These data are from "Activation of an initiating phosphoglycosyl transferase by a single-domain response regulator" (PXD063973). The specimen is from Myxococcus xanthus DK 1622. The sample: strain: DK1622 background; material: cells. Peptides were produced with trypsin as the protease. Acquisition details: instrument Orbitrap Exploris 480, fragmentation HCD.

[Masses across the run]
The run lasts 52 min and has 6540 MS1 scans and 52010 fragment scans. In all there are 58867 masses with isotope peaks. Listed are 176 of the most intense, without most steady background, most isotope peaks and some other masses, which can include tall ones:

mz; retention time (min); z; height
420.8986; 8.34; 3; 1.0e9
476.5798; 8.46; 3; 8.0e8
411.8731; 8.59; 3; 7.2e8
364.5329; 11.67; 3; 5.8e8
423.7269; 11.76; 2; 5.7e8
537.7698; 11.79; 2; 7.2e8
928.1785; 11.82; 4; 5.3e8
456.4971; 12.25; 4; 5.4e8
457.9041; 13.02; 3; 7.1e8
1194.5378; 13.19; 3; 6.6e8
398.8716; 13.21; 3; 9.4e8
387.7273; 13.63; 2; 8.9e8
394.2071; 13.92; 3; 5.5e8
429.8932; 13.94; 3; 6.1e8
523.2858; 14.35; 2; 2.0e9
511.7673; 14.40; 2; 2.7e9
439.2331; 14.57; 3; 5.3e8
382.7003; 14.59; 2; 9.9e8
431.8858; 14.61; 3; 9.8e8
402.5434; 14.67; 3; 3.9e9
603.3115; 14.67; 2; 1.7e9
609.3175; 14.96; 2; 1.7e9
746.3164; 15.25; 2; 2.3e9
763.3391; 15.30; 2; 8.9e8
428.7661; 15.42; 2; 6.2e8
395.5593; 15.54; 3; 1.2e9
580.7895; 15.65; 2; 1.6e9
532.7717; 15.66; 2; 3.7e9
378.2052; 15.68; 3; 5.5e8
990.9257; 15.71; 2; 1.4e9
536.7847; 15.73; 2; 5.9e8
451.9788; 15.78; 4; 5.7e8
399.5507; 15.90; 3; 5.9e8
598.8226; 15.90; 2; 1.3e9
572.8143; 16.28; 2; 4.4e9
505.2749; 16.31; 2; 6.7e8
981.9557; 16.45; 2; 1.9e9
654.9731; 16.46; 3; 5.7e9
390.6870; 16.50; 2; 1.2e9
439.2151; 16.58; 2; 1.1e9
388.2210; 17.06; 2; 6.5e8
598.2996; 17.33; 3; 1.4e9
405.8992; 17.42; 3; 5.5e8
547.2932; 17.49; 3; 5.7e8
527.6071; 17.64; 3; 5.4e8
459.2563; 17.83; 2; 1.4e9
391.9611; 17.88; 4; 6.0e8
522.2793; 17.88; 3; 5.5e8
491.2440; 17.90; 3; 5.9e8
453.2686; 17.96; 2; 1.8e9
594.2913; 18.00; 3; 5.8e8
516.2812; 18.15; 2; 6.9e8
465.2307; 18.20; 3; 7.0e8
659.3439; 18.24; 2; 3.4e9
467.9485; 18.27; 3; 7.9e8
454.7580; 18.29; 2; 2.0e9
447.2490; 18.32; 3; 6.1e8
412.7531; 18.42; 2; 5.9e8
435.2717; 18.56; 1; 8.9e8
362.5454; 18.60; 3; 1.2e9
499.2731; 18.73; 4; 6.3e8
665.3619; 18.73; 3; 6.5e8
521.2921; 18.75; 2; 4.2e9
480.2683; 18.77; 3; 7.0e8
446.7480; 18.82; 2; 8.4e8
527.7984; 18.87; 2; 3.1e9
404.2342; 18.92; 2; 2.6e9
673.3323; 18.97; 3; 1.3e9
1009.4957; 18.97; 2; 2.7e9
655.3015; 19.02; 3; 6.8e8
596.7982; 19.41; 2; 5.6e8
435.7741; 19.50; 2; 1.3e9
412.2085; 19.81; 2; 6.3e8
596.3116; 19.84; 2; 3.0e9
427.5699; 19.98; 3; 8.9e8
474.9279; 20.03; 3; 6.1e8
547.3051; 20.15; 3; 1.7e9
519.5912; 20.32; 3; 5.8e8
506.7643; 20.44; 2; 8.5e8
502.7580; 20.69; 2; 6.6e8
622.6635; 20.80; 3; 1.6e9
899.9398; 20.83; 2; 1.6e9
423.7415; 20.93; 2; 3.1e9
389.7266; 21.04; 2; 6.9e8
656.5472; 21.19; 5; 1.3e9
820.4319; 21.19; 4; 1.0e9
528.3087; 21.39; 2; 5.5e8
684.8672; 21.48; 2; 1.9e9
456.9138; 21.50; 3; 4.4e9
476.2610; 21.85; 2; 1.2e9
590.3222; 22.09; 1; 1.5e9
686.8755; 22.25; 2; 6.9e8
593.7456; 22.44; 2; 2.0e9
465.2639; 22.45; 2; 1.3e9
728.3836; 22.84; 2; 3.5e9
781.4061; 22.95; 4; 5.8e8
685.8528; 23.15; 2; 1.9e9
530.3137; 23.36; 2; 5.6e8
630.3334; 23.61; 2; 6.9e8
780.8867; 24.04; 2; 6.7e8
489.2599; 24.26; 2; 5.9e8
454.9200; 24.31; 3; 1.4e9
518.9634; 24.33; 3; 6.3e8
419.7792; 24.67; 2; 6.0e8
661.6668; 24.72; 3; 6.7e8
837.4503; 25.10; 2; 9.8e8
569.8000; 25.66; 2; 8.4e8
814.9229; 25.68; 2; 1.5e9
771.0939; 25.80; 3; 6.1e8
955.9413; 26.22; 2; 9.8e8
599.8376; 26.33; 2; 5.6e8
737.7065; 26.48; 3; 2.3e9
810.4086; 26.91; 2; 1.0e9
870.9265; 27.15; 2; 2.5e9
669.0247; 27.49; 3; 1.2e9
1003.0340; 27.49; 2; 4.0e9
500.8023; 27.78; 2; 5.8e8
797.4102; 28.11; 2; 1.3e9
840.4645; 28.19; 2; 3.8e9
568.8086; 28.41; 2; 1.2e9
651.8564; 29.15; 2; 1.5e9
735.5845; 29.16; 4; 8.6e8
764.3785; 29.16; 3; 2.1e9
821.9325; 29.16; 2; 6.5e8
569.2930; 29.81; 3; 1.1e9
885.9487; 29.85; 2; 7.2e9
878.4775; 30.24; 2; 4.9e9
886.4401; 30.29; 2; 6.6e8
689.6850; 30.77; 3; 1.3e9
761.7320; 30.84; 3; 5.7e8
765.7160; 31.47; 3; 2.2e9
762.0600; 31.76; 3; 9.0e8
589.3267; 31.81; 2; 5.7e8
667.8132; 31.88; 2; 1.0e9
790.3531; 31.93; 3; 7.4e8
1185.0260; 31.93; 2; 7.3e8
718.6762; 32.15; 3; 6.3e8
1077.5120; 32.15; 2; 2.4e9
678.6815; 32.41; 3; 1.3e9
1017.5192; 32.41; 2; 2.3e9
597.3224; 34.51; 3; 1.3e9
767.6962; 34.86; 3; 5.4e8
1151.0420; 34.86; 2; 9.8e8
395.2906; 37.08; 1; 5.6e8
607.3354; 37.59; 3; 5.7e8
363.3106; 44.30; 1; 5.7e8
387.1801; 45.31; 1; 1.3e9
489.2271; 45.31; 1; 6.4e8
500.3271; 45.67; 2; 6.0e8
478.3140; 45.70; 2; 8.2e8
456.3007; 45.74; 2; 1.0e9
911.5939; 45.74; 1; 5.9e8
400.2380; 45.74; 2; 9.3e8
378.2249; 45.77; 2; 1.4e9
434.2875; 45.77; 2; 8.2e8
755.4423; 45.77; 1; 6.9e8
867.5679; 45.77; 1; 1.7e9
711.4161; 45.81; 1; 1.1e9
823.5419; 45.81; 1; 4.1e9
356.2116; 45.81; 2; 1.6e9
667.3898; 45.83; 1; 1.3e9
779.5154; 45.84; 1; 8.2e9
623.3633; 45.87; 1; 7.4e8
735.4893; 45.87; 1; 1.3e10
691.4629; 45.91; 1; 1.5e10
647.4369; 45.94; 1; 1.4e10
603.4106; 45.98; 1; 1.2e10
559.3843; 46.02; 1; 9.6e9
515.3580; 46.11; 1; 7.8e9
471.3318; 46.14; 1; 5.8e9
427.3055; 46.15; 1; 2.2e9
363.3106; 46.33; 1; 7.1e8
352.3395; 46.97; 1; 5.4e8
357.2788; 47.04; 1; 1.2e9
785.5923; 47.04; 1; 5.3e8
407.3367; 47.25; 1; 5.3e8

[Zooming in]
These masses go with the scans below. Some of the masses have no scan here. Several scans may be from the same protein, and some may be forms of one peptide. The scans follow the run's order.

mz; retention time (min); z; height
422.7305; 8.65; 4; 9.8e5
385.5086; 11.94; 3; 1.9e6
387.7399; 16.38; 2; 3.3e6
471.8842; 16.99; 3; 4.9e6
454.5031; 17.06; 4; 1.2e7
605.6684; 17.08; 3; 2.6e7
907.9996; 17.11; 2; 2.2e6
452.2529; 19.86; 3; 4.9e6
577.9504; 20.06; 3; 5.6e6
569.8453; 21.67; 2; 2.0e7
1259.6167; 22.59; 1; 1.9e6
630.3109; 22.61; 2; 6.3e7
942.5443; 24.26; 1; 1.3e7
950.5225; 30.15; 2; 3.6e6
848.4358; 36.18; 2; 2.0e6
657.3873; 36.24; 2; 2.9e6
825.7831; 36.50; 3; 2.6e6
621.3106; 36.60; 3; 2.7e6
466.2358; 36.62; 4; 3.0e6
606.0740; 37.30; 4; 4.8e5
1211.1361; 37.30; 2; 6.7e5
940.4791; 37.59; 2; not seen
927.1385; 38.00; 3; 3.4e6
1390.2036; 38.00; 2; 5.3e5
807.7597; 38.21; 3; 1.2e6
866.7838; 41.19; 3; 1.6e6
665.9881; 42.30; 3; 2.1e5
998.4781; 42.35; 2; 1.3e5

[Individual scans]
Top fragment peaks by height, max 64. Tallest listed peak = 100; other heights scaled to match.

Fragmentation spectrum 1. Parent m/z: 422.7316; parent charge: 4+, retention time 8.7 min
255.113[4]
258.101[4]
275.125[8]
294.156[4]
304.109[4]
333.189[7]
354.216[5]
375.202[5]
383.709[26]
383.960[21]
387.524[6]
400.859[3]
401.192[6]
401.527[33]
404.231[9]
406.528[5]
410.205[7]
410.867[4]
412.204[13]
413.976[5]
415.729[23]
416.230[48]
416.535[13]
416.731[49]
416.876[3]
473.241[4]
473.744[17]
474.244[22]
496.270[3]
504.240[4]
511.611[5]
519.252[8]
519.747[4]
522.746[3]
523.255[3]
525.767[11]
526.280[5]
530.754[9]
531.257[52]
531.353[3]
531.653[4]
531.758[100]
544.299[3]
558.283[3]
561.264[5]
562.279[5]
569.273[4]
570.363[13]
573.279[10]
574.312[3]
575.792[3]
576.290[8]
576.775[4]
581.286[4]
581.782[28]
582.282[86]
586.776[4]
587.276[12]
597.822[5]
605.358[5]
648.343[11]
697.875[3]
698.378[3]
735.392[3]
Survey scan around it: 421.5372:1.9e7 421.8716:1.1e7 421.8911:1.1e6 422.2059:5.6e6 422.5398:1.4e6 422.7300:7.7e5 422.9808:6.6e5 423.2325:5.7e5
Peak annotations:
* 294.156 = b3
* 333.189 = y3
* 375.202 = y10(3+)
* 383.709 = y14(4+)
* 383.960 = y14(4+) 13C
* 404.231 = y4
* 544.299 = y15(3+)
* 574.312 = b11(2+)
* 597.822 = y11(2+)
* 648.343 = y12(2+)
* 697.875 = y13(2+)
* 698.378 = y13(2+) 13C
Sequence: GVHVTATVRPEHAGTR
ID confidence: strong
Protein: TssC1 N-terminal domain-containing protein (MXAN_0113, Q1DG27)

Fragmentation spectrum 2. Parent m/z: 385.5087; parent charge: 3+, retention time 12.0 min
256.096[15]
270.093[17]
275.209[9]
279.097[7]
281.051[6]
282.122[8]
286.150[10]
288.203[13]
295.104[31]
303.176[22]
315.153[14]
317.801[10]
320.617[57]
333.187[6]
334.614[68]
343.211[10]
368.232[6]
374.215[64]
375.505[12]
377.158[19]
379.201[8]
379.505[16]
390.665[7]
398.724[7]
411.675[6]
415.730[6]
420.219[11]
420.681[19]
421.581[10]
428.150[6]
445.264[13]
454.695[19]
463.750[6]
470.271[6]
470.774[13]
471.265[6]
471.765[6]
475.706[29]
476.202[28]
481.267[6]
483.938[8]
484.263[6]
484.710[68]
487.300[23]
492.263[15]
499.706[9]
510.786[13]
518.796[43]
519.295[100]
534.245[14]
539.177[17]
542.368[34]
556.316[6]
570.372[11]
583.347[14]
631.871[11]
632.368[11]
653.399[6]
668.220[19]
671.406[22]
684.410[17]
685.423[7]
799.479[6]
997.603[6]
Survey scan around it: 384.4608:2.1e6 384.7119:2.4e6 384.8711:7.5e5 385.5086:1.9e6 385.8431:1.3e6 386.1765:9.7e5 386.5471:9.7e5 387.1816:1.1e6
Peak annotations:
* 286.150 = y2-NH3
* 303.176 = y2
* 374.215 = y3
* 379.505 = precursor-H2O(3+)
* 411.675 = y7-H2O(2+)
* 420.681 = y7(2+)
* 470.271 = y4-NH3
* 475.706 = y8-H2O(2+)
* 476.202 = y8-NH3(2+)
* 484.710 = y8(2+)
* 487.300 = y4
* 534.245 = y9(2+)
* 539.177 = b5
* 668.220 = b6
Sequence: SVQGEELAQR and a calcium ion in place of two protons (+37.947 Da), position not fixed by the fragments
ID confidence: strong
Protein: Response regulator (MXAN_0732, Q1DEC5)

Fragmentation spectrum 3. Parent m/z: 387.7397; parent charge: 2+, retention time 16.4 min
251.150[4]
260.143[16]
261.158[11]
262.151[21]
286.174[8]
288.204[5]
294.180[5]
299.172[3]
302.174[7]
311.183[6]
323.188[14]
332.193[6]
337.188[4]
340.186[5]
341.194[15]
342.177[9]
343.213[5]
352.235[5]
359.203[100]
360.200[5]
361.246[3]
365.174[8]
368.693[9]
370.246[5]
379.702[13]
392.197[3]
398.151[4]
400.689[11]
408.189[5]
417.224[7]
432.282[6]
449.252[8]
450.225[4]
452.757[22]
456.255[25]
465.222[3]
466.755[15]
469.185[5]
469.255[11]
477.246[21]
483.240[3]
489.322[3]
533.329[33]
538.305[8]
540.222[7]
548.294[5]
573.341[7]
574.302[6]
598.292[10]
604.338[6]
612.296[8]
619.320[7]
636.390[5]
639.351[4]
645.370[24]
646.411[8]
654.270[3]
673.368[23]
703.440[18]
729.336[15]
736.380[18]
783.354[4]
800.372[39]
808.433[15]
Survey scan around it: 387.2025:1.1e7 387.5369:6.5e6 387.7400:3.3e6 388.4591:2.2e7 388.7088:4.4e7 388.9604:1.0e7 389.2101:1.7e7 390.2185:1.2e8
Peak annotations:
* 343.213 = y7-H2O(2+)
* 361.246 = y3
* 432.282 = y4
* 533.329 = y5
* 646.411 = y6
* 703.440 = y7
Sequence: AGITALTK
ID confidence: strong
Protein: 3-oxoacyl-(Acyl-carrier-protein) reductase (MXAN_6909, Q1CX50)
Probably mixed in: IFVAMEHANK, charge 3, m/z 387.20; its peaks: b2 261.158, y3 332.193, y4 469.255, y5 598.292, y6 729.336, y7 800.372

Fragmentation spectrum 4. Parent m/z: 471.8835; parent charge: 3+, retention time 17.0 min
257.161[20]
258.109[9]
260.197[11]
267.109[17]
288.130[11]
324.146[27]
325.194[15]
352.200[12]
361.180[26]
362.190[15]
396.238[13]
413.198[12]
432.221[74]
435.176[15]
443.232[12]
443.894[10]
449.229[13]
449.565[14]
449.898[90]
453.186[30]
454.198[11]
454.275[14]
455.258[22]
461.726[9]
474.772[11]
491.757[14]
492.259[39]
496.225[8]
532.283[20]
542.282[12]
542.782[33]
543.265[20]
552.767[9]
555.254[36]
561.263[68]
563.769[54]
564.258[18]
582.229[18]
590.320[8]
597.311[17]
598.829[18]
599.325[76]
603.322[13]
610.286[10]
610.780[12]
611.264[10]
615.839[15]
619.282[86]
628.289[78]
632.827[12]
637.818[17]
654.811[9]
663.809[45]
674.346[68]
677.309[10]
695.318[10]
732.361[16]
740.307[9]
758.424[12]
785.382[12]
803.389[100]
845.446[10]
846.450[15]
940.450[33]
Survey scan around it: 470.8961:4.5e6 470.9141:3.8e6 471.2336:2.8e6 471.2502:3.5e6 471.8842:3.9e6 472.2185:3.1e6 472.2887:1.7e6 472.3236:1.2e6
Peak annotations:
* 258.109 = internal AEG
* 267.109 = internal HE
* 324.146 = internal WH
* 361.180 = y3
* 432.221 = y4
* 435.176 = internal EWH-H2O
* 453.186 = internal EWH
* 461.726 = y8-H2O(2+)
* 555.254 = y9-NH3(2+)
* 561.263 = y5
* 563.769 = y9(2+)
* 582.229 = internal EWHE
* 611.264 = b5
* 619.282 = y10-H2O(2+)
* 628.289 = y10(2+)
* 663.809 = y11(2+)
* 674.346 = y6
* 740.307 = b6
* 785.382 = y7-H2O
* 803.389 = y7
* 940.450 = y8
Sequence: SAEWHELEAEGR
ID confidence: very strong
Protein: Peptide deformylase (def, Q1CVW8)
Probably mixed in: DVLTHLEADGGRK, charge 3, m/z 470.92; its peaks: y5 532.283, y6 603.322, y7 732.361, y8 845.446

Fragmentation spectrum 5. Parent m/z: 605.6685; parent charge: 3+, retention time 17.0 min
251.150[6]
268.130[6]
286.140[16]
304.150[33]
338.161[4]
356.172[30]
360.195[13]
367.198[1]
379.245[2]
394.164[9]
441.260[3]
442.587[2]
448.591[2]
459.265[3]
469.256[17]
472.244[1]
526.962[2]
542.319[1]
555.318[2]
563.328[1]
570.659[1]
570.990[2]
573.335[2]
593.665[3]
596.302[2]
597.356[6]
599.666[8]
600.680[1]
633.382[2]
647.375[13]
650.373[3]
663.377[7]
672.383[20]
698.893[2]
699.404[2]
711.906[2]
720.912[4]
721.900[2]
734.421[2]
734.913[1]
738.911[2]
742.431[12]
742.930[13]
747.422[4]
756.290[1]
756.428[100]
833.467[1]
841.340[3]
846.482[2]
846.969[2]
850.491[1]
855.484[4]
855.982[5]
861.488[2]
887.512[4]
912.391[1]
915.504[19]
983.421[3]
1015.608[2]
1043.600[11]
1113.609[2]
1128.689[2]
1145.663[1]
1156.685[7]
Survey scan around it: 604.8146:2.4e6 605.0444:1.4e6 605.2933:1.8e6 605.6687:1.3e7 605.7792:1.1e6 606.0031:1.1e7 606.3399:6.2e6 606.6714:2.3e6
Peak annotations:
* 251.150 = internal HL
* 286.140 = y3-H2O
* 304.150 = y3
* 338.161 = b3-H2O
* 356.172 = b3
* 367.198 = internal PTPA
* 379.245 = internal HLK
* 441.260 = a4
* 469.256 = b4
* 472.244 = y5
* 573.335 = b10(2+)
* 597.356 = b5
* 599.666 = precursor-H2O(3+)
* 663.377 = b12-H2O(2+)
* 672.383 = b12(2+)
* 711.906 = b13-H2O(2+)
* 720.912 = b13(2+)
* 721.900 = y14-NH3(2+)
* 747.422 = b14-H2O(2+)
* 756.428 = b14(2+)
* 833.467 = b7-NH3
* 846.482 = b16-H2O(2+)
* 846.969 = b16-NH3(2+)
* 855.484 = b16(2+)
* 855.982 = b16(2+) 13C
* 1145.663 = b10
Sequence: AFHLKPRPPTPTPAPTS
ID confidence: very strong
Protein: Response regulator (MXAN_0732, Q1DEC5)

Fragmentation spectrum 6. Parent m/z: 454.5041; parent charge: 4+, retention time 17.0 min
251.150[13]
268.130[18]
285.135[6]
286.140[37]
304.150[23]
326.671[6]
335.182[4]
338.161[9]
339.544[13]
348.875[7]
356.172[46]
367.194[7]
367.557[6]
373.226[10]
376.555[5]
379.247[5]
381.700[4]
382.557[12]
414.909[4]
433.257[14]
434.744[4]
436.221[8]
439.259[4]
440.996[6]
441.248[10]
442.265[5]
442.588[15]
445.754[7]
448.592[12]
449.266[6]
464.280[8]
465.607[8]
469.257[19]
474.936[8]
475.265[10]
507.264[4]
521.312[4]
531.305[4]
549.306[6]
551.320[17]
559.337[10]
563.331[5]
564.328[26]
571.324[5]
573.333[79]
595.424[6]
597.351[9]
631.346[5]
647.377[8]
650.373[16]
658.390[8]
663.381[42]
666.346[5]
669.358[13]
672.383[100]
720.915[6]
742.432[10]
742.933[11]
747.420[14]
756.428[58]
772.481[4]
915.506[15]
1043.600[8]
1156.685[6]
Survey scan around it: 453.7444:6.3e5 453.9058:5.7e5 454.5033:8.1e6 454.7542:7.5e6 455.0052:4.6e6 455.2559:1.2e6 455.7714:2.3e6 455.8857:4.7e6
The same neutral mass as scan 5, in a different charge state and at about the same time. Recurring here: scan 5's b3, b4, b5, b10(2+), b12(2+), b13(2+), b14(2+) and y3.
Peak annotations:
* 251.150 = internal HL
* 285.135 = internal FH
* 286.140 = y3-H2O
* 304.150 = y3
* 338.161 = b3-H2O
* 348.875 = b9(3+)
* 356.172 = b3
* 379.247 = internal HLK
* 382.557 = b10(3+)
* 414.909 = b11(3+)
* 448.592 = b12(3+)
* 469.257 = b4
* 564.328 = b10-H2O(2+)
* 573.333 = b10(2+)
* 597.351 = b5
* 663.381 = b12-H2O(2+)
* 672.383 = b12(2+)
* 720.915 = b13(2+)
* 747.420 = b14-H2O(2+)
* 756.428 = b14(2+)
Sequence: AFHLKPRPPTPTPAPTS
ID confidence: very strong
Protein: Response regulator (MXAN_0732, Q1DEC5)

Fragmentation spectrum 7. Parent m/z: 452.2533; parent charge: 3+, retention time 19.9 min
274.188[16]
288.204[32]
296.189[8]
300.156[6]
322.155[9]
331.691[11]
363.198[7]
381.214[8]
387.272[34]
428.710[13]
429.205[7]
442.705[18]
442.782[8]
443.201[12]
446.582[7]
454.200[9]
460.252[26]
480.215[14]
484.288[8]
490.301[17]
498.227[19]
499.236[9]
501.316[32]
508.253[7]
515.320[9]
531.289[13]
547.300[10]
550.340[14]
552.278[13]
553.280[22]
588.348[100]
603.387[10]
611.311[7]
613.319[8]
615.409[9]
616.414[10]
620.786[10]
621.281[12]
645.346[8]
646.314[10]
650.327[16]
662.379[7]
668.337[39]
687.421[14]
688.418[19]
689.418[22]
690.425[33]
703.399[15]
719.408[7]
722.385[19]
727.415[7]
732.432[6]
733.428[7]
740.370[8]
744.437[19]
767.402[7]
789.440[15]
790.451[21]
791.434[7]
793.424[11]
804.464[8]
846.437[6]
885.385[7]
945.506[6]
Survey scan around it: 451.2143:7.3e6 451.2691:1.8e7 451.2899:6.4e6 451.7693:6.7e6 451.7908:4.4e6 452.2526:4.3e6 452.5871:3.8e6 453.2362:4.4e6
Peak annotations:
* 274.188 = y2
* 322.155 = b3-H2O
* 387.272 = y3
* 446.582 = precursor-NH3(3+)
* 484.288 = y4-NH3
* 498.227 = b5
* 501.316 = y4
* 588.348 = y5
* 611.311 = b6
* 650.327 = b7-H2O
* 668.337 = b7
* 687.421 = y6
* 727.415 = y7-NH3
* 744.437 = y7
* 767.402 = b8
Sequence: THTSALGVSNLVR
ID confidence: very strong
Protein: Response regulator (MXAN_0732, Q1DEC5)

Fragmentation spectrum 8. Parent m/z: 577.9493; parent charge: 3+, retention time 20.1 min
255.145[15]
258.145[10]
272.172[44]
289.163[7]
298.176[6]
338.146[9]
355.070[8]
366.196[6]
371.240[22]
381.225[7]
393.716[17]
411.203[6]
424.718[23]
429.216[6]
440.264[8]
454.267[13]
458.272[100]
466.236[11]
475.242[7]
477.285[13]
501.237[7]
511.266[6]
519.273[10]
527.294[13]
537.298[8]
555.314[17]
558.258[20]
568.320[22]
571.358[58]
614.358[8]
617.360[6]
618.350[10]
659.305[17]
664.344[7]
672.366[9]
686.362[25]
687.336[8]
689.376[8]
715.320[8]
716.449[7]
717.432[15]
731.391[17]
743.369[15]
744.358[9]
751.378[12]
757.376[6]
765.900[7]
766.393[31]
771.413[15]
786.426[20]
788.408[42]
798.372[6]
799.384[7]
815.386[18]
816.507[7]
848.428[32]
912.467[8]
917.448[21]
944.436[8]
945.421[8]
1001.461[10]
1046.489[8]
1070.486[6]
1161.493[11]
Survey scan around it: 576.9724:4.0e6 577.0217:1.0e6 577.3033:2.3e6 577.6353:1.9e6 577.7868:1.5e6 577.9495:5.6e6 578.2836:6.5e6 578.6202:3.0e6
Peak annotations:
* 255.145 = y2-NH3
* 258.145 = b2
* 272.172 = y2
* 298.176 = internal PVT
* 366.196 = y6(2+)
* 371.240 = y3
* 429.216 = internal PVTM
* 440.264 = y4-H2O
* 454.267 = b4
* 458.272 = y4
* 501.237 = b9(2+)
* 537.298 = b5-H2O
* 555.314 = b5
* 558.258 = internal PVTME
* 571.358 = y5
* 686.362 = b6
* 731.391 = y6
* 788.408 = y7
* 798.372 = b7-NH3
* 815.386 = b7
* 917.448 = y8
* 944.436 = b8
* 1001.461 = b9
* 1046.489 = y9
* 1161.493 = b10
Sequence: KEPVTMEEGC(+57.02)LSVPR
ID confidence: very strong
Protein: Peptide deformylase (def, Q1CVW8)

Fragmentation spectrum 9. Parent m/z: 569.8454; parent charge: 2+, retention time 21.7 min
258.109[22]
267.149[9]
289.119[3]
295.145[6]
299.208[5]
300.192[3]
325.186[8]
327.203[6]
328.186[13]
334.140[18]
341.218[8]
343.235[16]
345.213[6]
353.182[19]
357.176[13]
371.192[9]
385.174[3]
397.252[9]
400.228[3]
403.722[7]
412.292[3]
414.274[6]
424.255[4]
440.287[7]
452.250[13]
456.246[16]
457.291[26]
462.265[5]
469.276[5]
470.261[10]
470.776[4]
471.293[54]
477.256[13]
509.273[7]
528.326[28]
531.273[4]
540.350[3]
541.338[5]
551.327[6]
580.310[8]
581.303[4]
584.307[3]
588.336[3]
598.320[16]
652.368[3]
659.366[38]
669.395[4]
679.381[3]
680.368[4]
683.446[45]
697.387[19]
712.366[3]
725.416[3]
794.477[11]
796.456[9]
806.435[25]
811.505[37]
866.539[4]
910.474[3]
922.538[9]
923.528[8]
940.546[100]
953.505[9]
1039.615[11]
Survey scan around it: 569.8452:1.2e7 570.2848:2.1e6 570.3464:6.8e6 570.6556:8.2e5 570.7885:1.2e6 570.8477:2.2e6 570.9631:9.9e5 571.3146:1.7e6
Peak annotations:
* 258.109 = internal EQ
* 300.192 = a3
* 325.186 = internal GAVP
* 327.203 = internal VGAV
* 328.186 = b3
* 341.218 = internal QIV
* 343.235 = y3
* 353.182 = internal EQI-H2O
* 357.176 = internal VEQ
* 371.192 = internal EQI
* 414.274 = y4
* 456.246 = b4
* 462.265 = y9-NH3(2+)
* 470.261 = internal VEQI
* 470.776 = y9(2+)
* 471.293 = y5
* 683.446 = y7
* 725.416 = b7
* 794.477 = y8-NH3
* 796.456 = b8
* 811.505 = y8
* 922.538 = y9-H2O
* 923.528 = y9-NH3
* 940.546 = y9
* 1039.615 = y10
Sequence: VVEQIVGAVPK
ID confidence: very strong
Protein: Thioredoxin (trx, Q1D902)

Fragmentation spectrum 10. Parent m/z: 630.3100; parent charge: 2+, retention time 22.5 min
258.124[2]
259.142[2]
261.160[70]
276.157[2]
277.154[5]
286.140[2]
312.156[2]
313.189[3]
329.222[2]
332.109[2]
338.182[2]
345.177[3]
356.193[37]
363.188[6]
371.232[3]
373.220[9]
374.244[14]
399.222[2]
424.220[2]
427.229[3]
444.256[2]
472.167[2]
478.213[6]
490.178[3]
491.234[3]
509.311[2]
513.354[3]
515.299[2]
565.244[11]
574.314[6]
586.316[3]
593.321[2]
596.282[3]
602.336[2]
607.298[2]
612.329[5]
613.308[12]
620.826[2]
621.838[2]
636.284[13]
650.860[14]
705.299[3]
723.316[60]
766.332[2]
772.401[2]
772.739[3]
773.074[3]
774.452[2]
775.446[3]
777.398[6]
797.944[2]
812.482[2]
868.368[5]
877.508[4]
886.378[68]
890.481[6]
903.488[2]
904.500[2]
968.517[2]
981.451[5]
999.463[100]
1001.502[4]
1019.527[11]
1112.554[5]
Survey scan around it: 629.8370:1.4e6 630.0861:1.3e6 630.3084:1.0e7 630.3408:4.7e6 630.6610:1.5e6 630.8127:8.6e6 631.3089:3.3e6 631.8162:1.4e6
Peak annotations:
* 261.160 = b2
* 277.154 = internal LY
* 332.109 = internal SDE
* 345.177 = y3-H2O
* 363.188 = y3
* 374.244 = b3
* 478.213 = y4
* 491.234 = y9-H2O(2+)
* 565.244 = y5
* 636.284 = y6
* 705.299 = y7-H2O
* 723.316 = y7
* 868.368 = y8-H2O
* 886.378 = y8
* 981.451 = y9-H2O
* 999.463 = y9
* 1112.554 = y10
Sequence: FILYSASDESK
ID confidence: very strong
Protein: Response regulator (MXAN_0732, Q1DEC5)

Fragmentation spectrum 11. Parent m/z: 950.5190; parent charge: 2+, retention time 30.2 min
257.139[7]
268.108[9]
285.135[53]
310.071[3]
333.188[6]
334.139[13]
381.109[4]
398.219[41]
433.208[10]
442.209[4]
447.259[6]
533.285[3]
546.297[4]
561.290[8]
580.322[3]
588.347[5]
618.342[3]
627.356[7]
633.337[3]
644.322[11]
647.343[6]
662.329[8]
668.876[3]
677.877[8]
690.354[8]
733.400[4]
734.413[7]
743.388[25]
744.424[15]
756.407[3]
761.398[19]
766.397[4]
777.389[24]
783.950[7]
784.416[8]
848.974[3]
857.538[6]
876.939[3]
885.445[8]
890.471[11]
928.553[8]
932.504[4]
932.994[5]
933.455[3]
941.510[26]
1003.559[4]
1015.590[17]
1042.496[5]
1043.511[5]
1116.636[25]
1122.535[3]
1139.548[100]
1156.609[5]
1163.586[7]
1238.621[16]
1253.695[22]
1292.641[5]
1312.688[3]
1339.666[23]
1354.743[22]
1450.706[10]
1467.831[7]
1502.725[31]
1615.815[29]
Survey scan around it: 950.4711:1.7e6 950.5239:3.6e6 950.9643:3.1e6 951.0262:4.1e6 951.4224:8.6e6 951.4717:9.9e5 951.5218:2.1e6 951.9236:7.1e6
Relative to scan 7, the neutral mass is about 545.29 Da heavier. Shared peaks include that scan's y5 and y7. Moved by the same mass: that scan's b5 to 1043.511 (b10 here), b6 to 1156.609 (b11 here), b8 to 1312.688 (b13 here).
Peak annotations:
* 334.139 = b3
* 433.208 = b4
* 546.297 = b5
* 588.347 = y5
* 618.342 = y12-H2O(2+)
* 627.356 = y12(2+)
* 647.343 = b6
* 668.876 = y13-H2O(2+)
* 677.877 = y13(2+)
* 734.413 = y14(2+)
* 744.424 = y7
* 766.397 = b7-H2O
* 783.950 = y15(2+)
* 885.445 = b8
* 928.553 = y9
* 941.510 = precursor-H2O(2+)
* 1015.590 = y10
* 1043.511 = b10
* 1116.636 = y11
* 1156.609 = b11
* 1253.695 = y12
* 1312.688 = b13
* 1354.743 = y13
* 1467.831 = y14
Sequence: GFEVLTHTSALGVSNLVR
ID confidence: very strong
Protein: Response regulator (MXAN_0732, Q1DEC5)

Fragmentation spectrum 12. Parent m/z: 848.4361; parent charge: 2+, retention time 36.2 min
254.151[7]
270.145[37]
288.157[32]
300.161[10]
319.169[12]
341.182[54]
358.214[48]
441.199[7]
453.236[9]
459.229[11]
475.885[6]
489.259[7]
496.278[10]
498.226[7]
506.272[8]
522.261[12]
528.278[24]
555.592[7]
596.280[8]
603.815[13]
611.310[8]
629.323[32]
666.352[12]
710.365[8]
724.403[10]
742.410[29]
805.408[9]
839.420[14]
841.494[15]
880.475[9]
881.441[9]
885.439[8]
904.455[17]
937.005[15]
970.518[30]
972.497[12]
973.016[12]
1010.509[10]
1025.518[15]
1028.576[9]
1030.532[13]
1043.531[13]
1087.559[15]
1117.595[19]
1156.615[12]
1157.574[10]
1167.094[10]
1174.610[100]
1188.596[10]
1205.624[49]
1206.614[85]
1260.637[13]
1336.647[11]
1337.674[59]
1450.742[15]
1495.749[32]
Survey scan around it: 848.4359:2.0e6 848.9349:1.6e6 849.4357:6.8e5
Peak annotations:
* 270.145 = b3-H2O
* 288.157 = b3
* 341.182 = b4-H2O
* 522.261 = b5
* 528.278 = y5
* 611.310 = y6-H2O
* 629.323 = y6
* 724.403 = y7-H2O
* 742.410 = y7
* 839.420 = precursor-H2O(2+)
* 841.494 = y8
* 970.518 = y9
* 1117.595 = y10
* 1156.615 = y11-H2O
* 1174.610 = y11
* 1337.674 = y12
* 1495.749 = y14
Sequence: SLSAYGFEVLTHTSAL
ID confidence: very strong
Protein: Response regulator (MXAN_0732, Q1DEC5)

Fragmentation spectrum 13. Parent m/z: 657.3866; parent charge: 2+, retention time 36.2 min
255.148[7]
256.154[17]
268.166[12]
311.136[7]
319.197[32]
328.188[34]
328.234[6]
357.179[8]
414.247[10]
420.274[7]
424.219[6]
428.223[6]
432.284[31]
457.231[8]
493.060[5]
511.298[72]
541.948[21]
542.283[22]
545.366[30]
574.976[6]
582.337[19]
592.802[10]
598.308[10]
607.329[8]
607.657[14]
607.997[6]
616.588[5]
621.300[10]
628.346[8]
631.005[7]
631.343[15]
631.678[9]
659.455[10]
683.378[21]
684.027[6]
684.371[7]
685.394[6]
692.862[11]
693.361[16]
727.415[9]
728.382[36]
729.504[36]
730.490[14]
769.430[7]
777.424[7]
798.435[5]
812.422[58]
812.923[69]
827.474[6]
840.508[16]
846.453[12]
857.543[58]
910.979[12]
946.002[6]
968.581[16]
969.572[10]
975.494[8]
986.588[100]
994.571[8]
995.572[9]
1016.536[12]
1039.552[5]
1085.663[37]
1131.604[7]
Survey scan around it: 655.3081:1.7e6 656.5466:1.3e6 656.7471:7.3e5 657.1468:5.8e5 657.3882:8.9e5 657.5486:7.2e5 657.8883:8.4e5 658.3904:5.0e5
Peak annotations:
* 319.197 = y3
* 328.188 = b3
* 357.179 = internal VEQ
* 420.274 = y8-H2O(2+)
* 432.284 = y4
* 457.231 = b4
* 545.366 = y5
* 840.508 = y8-NH3
* 857.543 = y8
* 968.581 = y9-H2O
* 969.572 = y9-NH3
* 986.588 = y9
* 995.572 = b9
* 1085.663 = y10
Sequence: DLVEQALLLTAK
ID confidence: very strong
Protein: TssC1 N-terminal domain-containing protein (MXAN_0113, Q1DG27)
Probably mixed in: RGQGPETTIVHHAAPAPVAASVGVEYTAPAAPR, charge 5, m/z 656.55; its peaks: y4 414.247, y5 511.298, y6 582.337, y8 846.453, y9 975.494, b10 1039.552

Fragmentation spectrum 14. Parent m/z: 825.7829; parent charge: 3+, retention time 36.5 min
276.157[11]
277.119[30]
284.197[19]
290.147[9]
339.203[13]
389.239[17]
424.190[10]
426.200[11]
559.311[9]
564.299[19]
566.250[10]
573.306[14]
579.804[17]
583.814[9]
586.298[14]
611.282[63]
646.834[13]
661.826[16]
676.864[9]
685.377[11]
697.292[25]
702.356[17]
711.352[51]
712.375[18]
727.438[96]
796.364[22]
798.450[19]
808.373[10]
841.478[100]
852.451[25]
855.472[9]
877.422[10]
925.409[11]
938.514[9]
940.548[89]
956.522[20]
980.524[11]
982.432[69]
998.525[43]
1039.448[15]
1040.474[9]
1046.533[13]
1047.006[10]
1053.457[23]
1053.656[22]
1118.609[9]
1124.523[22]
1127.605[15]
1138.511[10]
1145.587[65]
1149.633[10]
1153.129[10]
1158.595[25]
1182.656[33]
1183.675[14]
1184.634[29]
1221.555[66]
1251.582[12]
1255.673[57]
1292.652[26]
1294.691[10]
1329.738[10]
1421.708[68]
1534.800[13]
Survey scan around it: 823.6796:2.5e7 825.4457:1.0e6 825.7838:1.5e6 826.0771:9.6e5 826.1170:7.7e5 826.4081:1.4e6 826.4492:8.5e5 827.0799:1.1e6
Peak annotations:
* 276.157 = y2
* 277.119 = internal FE
* 284.197 = b3
* 339.203 = internal PQI
* 389.239 = y3
* 424.190 = internal FFE
* 564.299 = b11-H2O(2+)
* 573.306 = b11(2+)
* 646.834 = b12(2+)
* 702.356 = b13-H2O(2+)
* 711.352 = b13(2+)
* 727.438 = y6
* 841.478 = y7
* 940.548 = y8
* 980.524 = b10-H2O
* 998.525 = b10
* 1046.533 = y18(2+)
* 1127.605 = b11-H2O
* 1145.587 = b11
* 1182.656 = y10
* 1292.652 = b12
* 1329.738 = y11
* 1421.708 = b13
* 1534.800 = b14
Sequence: VALVGREDGTFFEIVNPQILEK picked at isotope +1
ID confidence: very strong
Protein: Peptide deformylase (def, Q1CVW8)

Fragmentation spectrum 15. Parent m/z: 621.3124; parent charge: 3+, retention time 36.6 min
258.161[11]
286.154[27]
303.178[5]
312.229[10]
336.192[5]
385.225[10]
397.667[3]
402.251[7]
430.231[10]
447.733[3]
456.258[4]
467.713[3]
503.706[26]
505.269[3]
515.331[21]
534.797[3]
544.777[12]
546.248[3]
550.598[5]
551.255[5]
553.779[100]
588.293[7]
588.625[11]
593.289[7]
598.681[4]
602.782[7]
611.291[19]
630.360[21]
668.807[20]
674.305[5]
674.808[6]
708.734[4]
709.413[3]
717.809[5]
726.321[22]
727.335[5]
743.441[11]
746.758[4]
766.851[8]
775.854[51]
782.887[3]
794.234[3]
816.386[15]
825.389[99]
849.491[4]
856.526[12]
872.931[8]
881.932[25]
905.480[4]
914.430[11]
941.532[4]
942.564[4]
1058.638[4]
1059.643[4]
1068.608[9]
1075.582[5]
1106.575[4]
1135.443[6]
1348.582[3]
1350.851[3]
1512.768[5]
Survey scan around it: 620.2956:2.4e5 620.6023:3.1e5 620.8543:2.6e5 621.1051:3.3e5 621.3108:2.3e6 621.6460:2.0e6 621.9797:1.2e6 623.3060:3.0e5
Peak annotations:
* 286.154 = y2-NH3
* 303.178 = y2
* 312.229 = b3
* 402.251 = y3
* 515.331 = y4
* 550.598 = y14(3+)
* 588.293 = y15(3+)
* 588.625 = y15(3+) 13C
* 602.782 = y10-NH3(2+)
* 611.291 = y10(2+)
* 630.360 = y5
* 668.807 = y11(2+)
* 717.809 = y12-NH3(2+)
* 726.321 = y12(2+)
* 743.441 = y6
* 766.851 = y13-H2O(2+)
* 775.854 = y13(2+)
* 816.386 = y14-H2O(2+)
* 825.389 = y14(2+)
* 856.526 = y7
* 872.931 = y15-H2O(2+)
* 881.932 = y15(2+)
* 1068.608 = y9
Sequence: VLVVDDDPDLLDLVQR, carrying a calcium ion in place of two protons (+37.947 Da) at an undetermined site
ID confidence: strong
Protein: Response regulator (MXAN_0732, Q1DEC5)

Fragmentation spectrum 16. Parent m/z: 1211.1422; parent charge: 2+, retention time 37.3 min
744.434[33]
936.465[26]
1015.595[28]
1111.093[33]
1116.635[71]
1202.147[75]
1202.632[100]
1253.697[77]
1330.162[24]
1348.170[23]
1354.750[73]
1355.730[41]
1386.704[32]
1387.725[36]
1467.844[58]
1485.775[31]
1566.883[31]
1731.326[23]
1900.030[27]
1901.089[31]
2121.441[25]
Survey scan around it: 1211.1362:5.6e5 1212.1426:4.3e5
Relative to scan 11, the neutral mass is about 521.25 Da heavier. Shared peaks include that scan's y7, y10, y11, y12, y13 and y14.
Peak annotations:
* 744.434 = y7
* 936.465 = b9-H2O
* 1015.595 = y10
* 1111.093 = y21(2+)
* 1116.635 = y11
* 1202.147 = precursor-H2O(2+)
* 1202.632 = precursor-NH3(2+)
* 1253.697 = y12
* 1354.750 = y13
* 1467.844 = y14
* 1566.883 = y15
* 1900.030 = y18
Sequence: SLSAYGFEVLTHTSALGVSNLVR
ID confidence: strong
Protein: Response regulator (MXAN_0732, Q1DEC5)

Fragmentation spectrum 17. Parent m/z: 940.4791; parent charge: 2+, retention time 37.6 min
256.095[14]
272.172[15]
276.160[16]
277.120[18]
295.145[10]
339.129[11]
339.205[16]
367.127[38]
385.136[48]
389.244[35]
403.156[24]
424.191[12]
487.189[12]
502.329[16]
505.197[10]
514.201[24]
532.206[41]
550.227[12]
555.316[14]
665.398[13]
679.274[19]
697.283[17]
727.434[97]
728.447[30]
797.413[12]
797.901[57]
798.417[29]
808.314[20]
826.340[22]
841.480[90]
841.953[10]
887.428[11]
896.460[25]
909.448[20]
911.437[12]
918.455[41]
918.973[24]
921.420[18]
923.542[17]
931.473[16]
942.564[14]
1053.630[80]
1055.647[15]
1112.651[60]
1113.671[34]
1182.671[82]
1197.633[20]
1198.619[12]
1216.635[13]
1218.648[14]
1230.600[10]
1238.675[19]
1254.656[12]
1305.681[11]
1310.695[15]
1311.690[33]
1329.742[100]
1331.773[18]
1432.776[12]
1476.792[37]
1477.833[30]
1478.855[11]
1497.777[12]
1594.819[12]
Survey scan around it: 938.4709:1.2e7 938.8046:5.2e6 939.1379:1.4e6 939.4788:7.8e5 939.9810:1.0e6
Peak annotations:
* 276.160 = y2
* 277.120 = internal FE
* 295.145 = internal FF
* 339.205 = internal PQI
* 385.136 = b4-H2O
* 389.244 = y3
* 502.329 = y4
* 532.206 = b5-H2O
* 679.274 = b6-H2O
* 697.283 = b6
* 727.434 = y6
* 808.314 = b7-H2O
* 826.340 = b7
* 841.480 = y7
* 931.473 = precursor-NH3(2+)
* 1053.630 = y9
* 1182.671 = y10
* 1329.742 = y11
* 1476.792 = y12
Sequence: EDGTFFEIVNPQILEK picked at isotope +1
ID confidence: very strong
Protein: Peptide deformylase (def, Q1CVW8)

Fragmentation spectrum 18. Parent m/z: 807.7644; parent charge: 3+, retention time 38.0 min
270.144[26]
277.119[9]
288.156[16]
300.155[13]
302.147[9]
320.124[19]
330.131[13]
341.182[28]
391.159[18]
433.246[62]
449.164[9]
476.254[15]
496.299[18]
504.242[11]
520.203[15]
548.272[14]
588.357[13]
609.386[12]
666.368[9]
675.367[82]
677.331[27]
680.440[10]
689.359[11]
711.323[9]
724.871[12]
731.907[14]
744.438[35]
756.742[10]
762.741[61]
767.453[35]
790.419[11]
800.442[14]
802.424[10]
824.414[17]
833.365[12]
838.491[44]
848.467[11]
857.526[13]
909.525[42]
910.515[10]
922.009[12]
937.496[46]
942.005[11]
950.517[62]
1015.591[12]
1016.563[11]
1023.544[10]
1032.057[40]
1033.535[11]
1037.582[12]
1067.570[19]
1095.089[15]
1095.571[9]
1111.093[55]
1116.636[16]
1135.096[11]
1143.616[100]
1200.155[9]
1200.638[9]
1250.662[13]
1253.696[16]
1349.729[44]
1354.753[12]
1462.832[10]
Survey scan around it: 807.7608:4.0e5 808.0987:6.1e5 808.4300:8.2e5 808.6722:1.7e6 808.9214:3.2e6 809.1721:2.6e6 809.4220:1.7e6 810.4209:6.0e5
The same neutral mass as scan 16, in a different charge state. The peaks in common include scan 16's y7, y10, y11, y12, y13 and y21(2+).
Peak annotations:
* 270.144 = b3-H2O
* 288.156 = b3
* 341.182 = b4-H2O
* 504.242 = b5-H2O
* 588.357 = y5
* 744.438 = y7
* 848.467 = y16(2+)
* 857.526 = y8
* 922.009 = y17(2+)
* 942.005 = y18-NH3(2+)
* 950.517 = y18(2+)
* 1015.591 = y10
* 1023.544 = y19-NH3(2+)
* 1032.057 = y19(2+)
* 1067.570 = y20(2+)
* 1111.093 = y21(2+)
* 1116.636 = y11
* 1253.696 = y12
* 1354.753 = y13
Sequence: SLSAYGFEVLTHTSALGVSNLVR
ID confidence: very strong
Protein: Response regulator (MXAN_0732, Q1DEC5)
Probably mixed in: AIDGFEAELPPMTHFILPGGTQAASALHLAR, charge 4, m/z 808.67; its peaks: b3 300.155, y4 496.299, y5 609.386, y7 767.453, b8 833.365, y8 838.491, y9 909.525, y10 1037.582, y14 1349.729

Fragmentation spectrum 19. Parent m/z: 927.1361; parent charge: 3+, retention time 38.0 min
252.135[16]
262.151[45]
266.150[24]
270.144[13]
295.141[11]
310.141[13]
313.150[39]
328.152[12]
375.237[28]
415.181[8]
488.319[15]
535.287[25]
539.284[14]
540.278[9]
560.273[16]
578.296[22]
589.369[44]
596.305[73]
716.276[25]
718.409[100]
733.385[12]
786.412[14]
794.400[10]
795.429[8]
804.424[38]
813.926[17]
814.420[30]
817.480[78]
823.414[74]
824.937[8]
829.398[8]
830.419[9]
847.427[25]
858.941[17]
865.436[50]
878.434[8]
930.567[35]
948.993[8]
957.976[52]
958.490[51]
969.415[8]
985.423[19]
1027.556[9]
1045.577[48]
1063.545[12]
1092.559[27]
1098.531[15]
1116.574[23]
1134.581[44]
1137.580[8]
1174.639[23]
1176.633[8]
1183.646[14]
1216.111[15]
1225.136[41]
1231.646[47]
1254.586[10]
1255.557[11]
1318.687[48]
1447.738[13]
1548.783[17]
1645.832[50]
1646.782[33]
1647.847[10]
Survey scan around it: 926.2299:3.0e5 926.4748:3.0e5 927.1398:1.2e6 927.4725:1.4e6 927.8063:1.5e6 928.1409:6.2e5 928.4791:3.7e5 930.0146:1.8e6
Peak annotations:
* 252.135 = internal APT-H2O
* 262.151 = y2
* 266.150 = internal PPA
* 270.144 = internal APT
* 310.141 = internal PTE-H2O
* 313.150 = b4-H2O
* 328.152 = internal PTE
* 375.237 = y3
* 415.181 = internal PTES
* 488.319 = y4
* 535.287 = internal PPAPTA
* 539.284 = internal PTAPTA
* 578.296 = b7-H2O
* 589.369 = y5
* 596.305 = b7
* 718.409 = y6
* 794.400 = b9
* 814.420 = y15-H2O(2+)
* 817.480 = y7
* 823.414 = y15(2+)
* 847.427 = b10-H2O
* 858.941 = y16(2+)
* 865.436 = b10
* 930.567 = y8
* 948.993 = y18-H2O(2+)
* 957.976 = y18(2+)
* 1045.577 = y9
* 1063.545 = b12
* 1092.559 = y21(2+)
* 1116.574 = b13-H2O
* 1134.581 = b13
* 1174.639 = y10
* 1216.111 = y24-H2O(2+)
* 1225.136 = y24(2+)
* 1231.646 = b14
* 1318.687 = y12
* 1447.738 = y13
* 1548.783 = b17
* 1645.832 = y15
Sequence: AASTPPAPTAPTAPTESGEDLVETLLSR
ID confidence: very strong
Protein: TssC1 N-terminal domain-containing protein (MXAN_0113, Q1DG27)

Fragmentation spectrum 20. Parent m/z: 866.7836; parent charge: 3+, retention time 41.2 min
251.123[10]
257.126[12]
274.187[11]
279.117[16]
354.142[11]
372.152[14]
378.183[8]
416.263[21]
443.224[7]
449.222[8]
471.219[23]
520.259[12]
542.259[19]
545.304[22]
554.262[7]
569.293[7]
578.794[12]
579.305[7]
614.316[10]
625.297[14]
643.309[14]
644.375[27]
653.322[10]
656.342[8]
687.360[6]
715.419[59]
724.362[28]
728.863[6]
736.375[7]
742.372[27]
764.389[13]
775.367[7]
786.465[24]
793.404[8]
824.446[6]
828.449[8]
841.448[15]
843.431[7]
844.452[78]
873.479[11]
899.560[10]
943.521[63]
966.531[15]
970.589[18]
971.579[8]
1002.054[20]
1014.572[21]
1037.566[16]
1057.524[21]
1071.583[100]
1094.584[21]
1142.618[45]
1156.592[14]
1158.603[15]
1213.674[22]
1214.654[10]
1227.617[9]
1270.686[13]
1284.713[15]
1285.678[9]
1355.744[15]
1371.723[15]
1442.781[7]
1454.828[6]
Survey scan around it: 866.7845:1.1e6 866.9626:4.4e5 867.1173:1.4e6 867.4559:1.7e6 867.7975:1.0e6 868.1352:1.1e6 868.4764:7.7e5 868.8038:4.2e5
Peak annotations:
* 257.126 = b4
* 274.187 = y2
* 354.142 = b5-H2O
* 372.152 = b5
* 416.263 = y4
* 443.224 = a6
* 471.219 = b6
* 542.259 = b7
* 545.304 = y5
* 625.297 = b8-H2O
* 643.309 = b8
* 644.375 = y6
* 715.419 = y7
* 724.362 = b9-H2O
* 742.372 = b9
* 841.448 = b10
* 844.452 = y8
* 943.521 = y9
* 1014.572 = y10
* 1057.524 = b12
* 1071.583 = y11
* 1142.618 = y12
* 1156.592 = b13
* 1227.617 = b14
* 1270.686 = y13
* 1371.723 = y14
* 1442.781 = y15
Sequence: AGGADVATVVTDVATQAGAVEAVEAAVR
ID confidence: very strong
Protein: 3-oxoacyl-(Acyl-carrier-protein) reductase (MXAN_6909, Q1CX50)
Probably mixed in: FMVAANEAIAGWLLAR, charge 2, m/z 866.96; its peaks: b2 279.117, b3 378.183, b4 449.222, b5 520.259, y7 786.465, y9 970.589, y11 1213.674, y12 1284.713, y13 1355.744

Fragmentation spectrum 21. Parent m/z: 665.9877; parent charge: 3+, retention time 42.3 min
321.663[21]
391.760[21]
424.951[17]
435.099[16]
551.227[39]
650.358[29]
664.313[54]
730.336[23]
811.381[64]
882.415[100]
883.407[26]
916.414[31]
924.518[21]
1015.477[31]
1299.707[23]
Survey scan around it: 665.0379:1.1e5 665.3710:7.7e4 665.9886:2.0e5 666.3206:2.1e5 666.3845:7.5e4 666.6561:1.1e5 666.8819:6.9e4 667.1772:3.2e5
Peak annotations:
* 551.227 = y4
* 664.313 = y5
* 730.336 = b7
* 811.381 = y6
* 882.415 = y7
* 916.414 = b9
* 1015.477 = b10
Sequence: FGAPEEVADVVAFLC(+57.02)SER
ID confidence: strong
Protein: 3-oxoacyl-(Acyl-carrier-protein) reductase (MXAN_6909, Q1CX50)

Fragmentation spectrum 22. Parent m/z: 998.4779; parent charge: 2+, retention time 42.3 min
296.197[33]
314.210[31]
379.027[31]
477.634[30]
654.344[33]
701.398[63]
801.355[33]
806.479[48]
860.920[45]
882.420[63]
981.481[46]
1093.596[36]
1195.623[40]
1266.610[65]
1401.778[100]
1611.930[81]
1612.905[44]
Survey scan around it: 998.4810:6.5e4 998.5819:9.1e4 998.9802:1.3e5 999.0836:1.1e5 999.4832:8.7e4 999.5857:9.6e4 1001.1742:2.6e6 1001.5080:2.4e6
Peak annotations:
* 860.920 = y15(2+)
* 882.420 = y7
* 981.481 = y8
* 1266.610 = y11
Sequence: FGAPEEVADVVAFLC(+57.02)SER
ID confidence: weak
Protein: 3-oxoacyl-(Acyl-carrier-protein) reductase (MXAN_6909, Q1CX50), if the peptide is right

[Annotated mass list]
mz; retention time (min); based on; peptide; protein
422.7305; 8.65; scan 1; GVHVTATVRPEHAGTR; TssC1 N-terminal domain-containing protein (Q1DG27)
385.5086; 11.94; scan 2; SVQGEELAQR plus a calcium ion in place of two protons (+37.947 Da), site not determined; Response regulator (Q1DEC5)
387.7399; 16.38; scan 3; AGITALTK; 3-oxoacyl-(Acyl-carrier-protein) reductase (Q1CX50)
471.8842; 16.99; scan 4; SAEWHELEAEGR; def
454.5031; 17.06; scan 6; AFHLKPRPPTPTPAPTS; Response regulator (Q1DEC5)
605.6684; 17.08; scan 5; AFHLKPRPPTPTPAPTS; Response regulator (Q1DEC5)
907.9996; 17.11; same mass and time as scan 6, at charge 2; AFHLKPRPPTPTPAPTS; Response regulator (Q1DEC5)
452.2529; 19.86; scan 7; THTSALGVSNLVR; Response regulator (Q1DEC5)
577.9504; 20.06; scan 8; KEPVTMEEGC(+57.02)LSVPR; def
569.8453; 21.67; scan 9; VVEQIVGAVPK; trx
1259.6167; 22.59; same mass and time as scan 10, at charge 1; FILYSASDESK; Response regulator (Q1DEC5)
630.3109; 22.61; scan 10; FILYSASDESK; Response regulator (Q1DEC5)
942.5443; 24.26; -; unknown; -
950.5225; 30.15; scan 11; GFEVLTHTSALGVSNLVR; Response regulator (Q1DEC5)
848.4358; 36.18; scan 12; SLSAYGFEVLTHTSAL; Response regulator (Q1DEC5)
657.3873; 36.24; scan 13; DLVEQALLLTAK; TssC1 N-terminal domain-containing protein (Q1DG27)
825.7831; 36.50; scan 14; VALVGREDGTFFEIVNPQILEK picked at isotope +1; def
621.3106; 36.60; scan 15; VLVVDDDPDLLDLVQR plus a calcium ion in place of two protons (+37.947 Da), site not determined; Response regulator (Q1DEC5)
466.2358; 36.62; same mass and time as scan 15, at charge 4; VLVVDDDPDLLDLVQR with a calcium ion in place of two protons (+37.947 Da); the site is not settled; Response regulator (Q1DEC5)
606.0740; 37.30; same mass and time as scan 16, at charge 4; SLSAYGFEVLTHTSALGVSNLVR; Response regulator (Q1DEC5)
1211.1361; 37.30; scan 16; SLSAYGFEVLTHTSALGVSNLVR; Response regulator (Q1DEC5)
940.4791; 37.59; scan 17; EDGTFFEIVNPQILEK picked at isotope +1; def
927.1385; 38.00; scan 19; AASTPPAPTAPTAPTESGEDLVETLLSR; TssC1 N-terminal domain-containing protein (Q1DG27)
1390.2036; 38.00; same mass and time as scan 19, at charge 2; AASTPPAPTAPTAPTESGEDLVETLLSR; TssC1 N-terminal domain-containing protein (Q1DG27)
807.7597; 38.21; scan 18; SLSAYGFEVLTHTSALGVSNLVR; Response regulator (Q1DEC5)
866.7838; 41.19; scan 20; AGGADVATVVTDVATQAGAVEAVEAAVR; 3-oxoacyl-(Acyl-carrier-protein) reductase (Q1CX50)
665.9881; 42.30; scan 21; FGAPEEVADVVAFLC(+57.02)SER; 3-oxoacyl-(Acyl-carrier-protein) reductase (Q1CX50)
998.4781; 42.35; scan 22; FGAPEEVADVVAFLC(+57.02)SER (uncertain); 3-oxoacyl-(Acyl-carrier-protein) reductase (Q1CX50), if the peptide is right

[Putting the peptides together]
- Scans 1, 13 and 19: 3 peptides of TssC1 N-terminal domain-containing protein (MXAN_0113, Q1DG27). These scans cover residues 139-166, 210-221 and 534-549 of its 560 residues.
- Scans 2, 5, 6, 7, 10, 11, 12, 15, 16 and 18: 8 peptides of Response regulator (MXAN_0732, Q1DEC5). These scans cover residues 8-46, 81-91, 108-117 and 120-136 of its 136 residues.
- Scans 3, 20 and 21: 3 peptides of 3-oxoacyl-(Acyl-carrier-protein) reductase (MXAN_6909, Q1CX50). These scans cover residues 53-80, 161-168 and 220-237 of its 256 residues. Scan 22 may belong here too.
- Scans 4, 8, 14 and 17: 4 peptides of Peptide deformylase (def, Q1CVW8). These scans cover residues 57-93 and 112-123 of its 168 residues.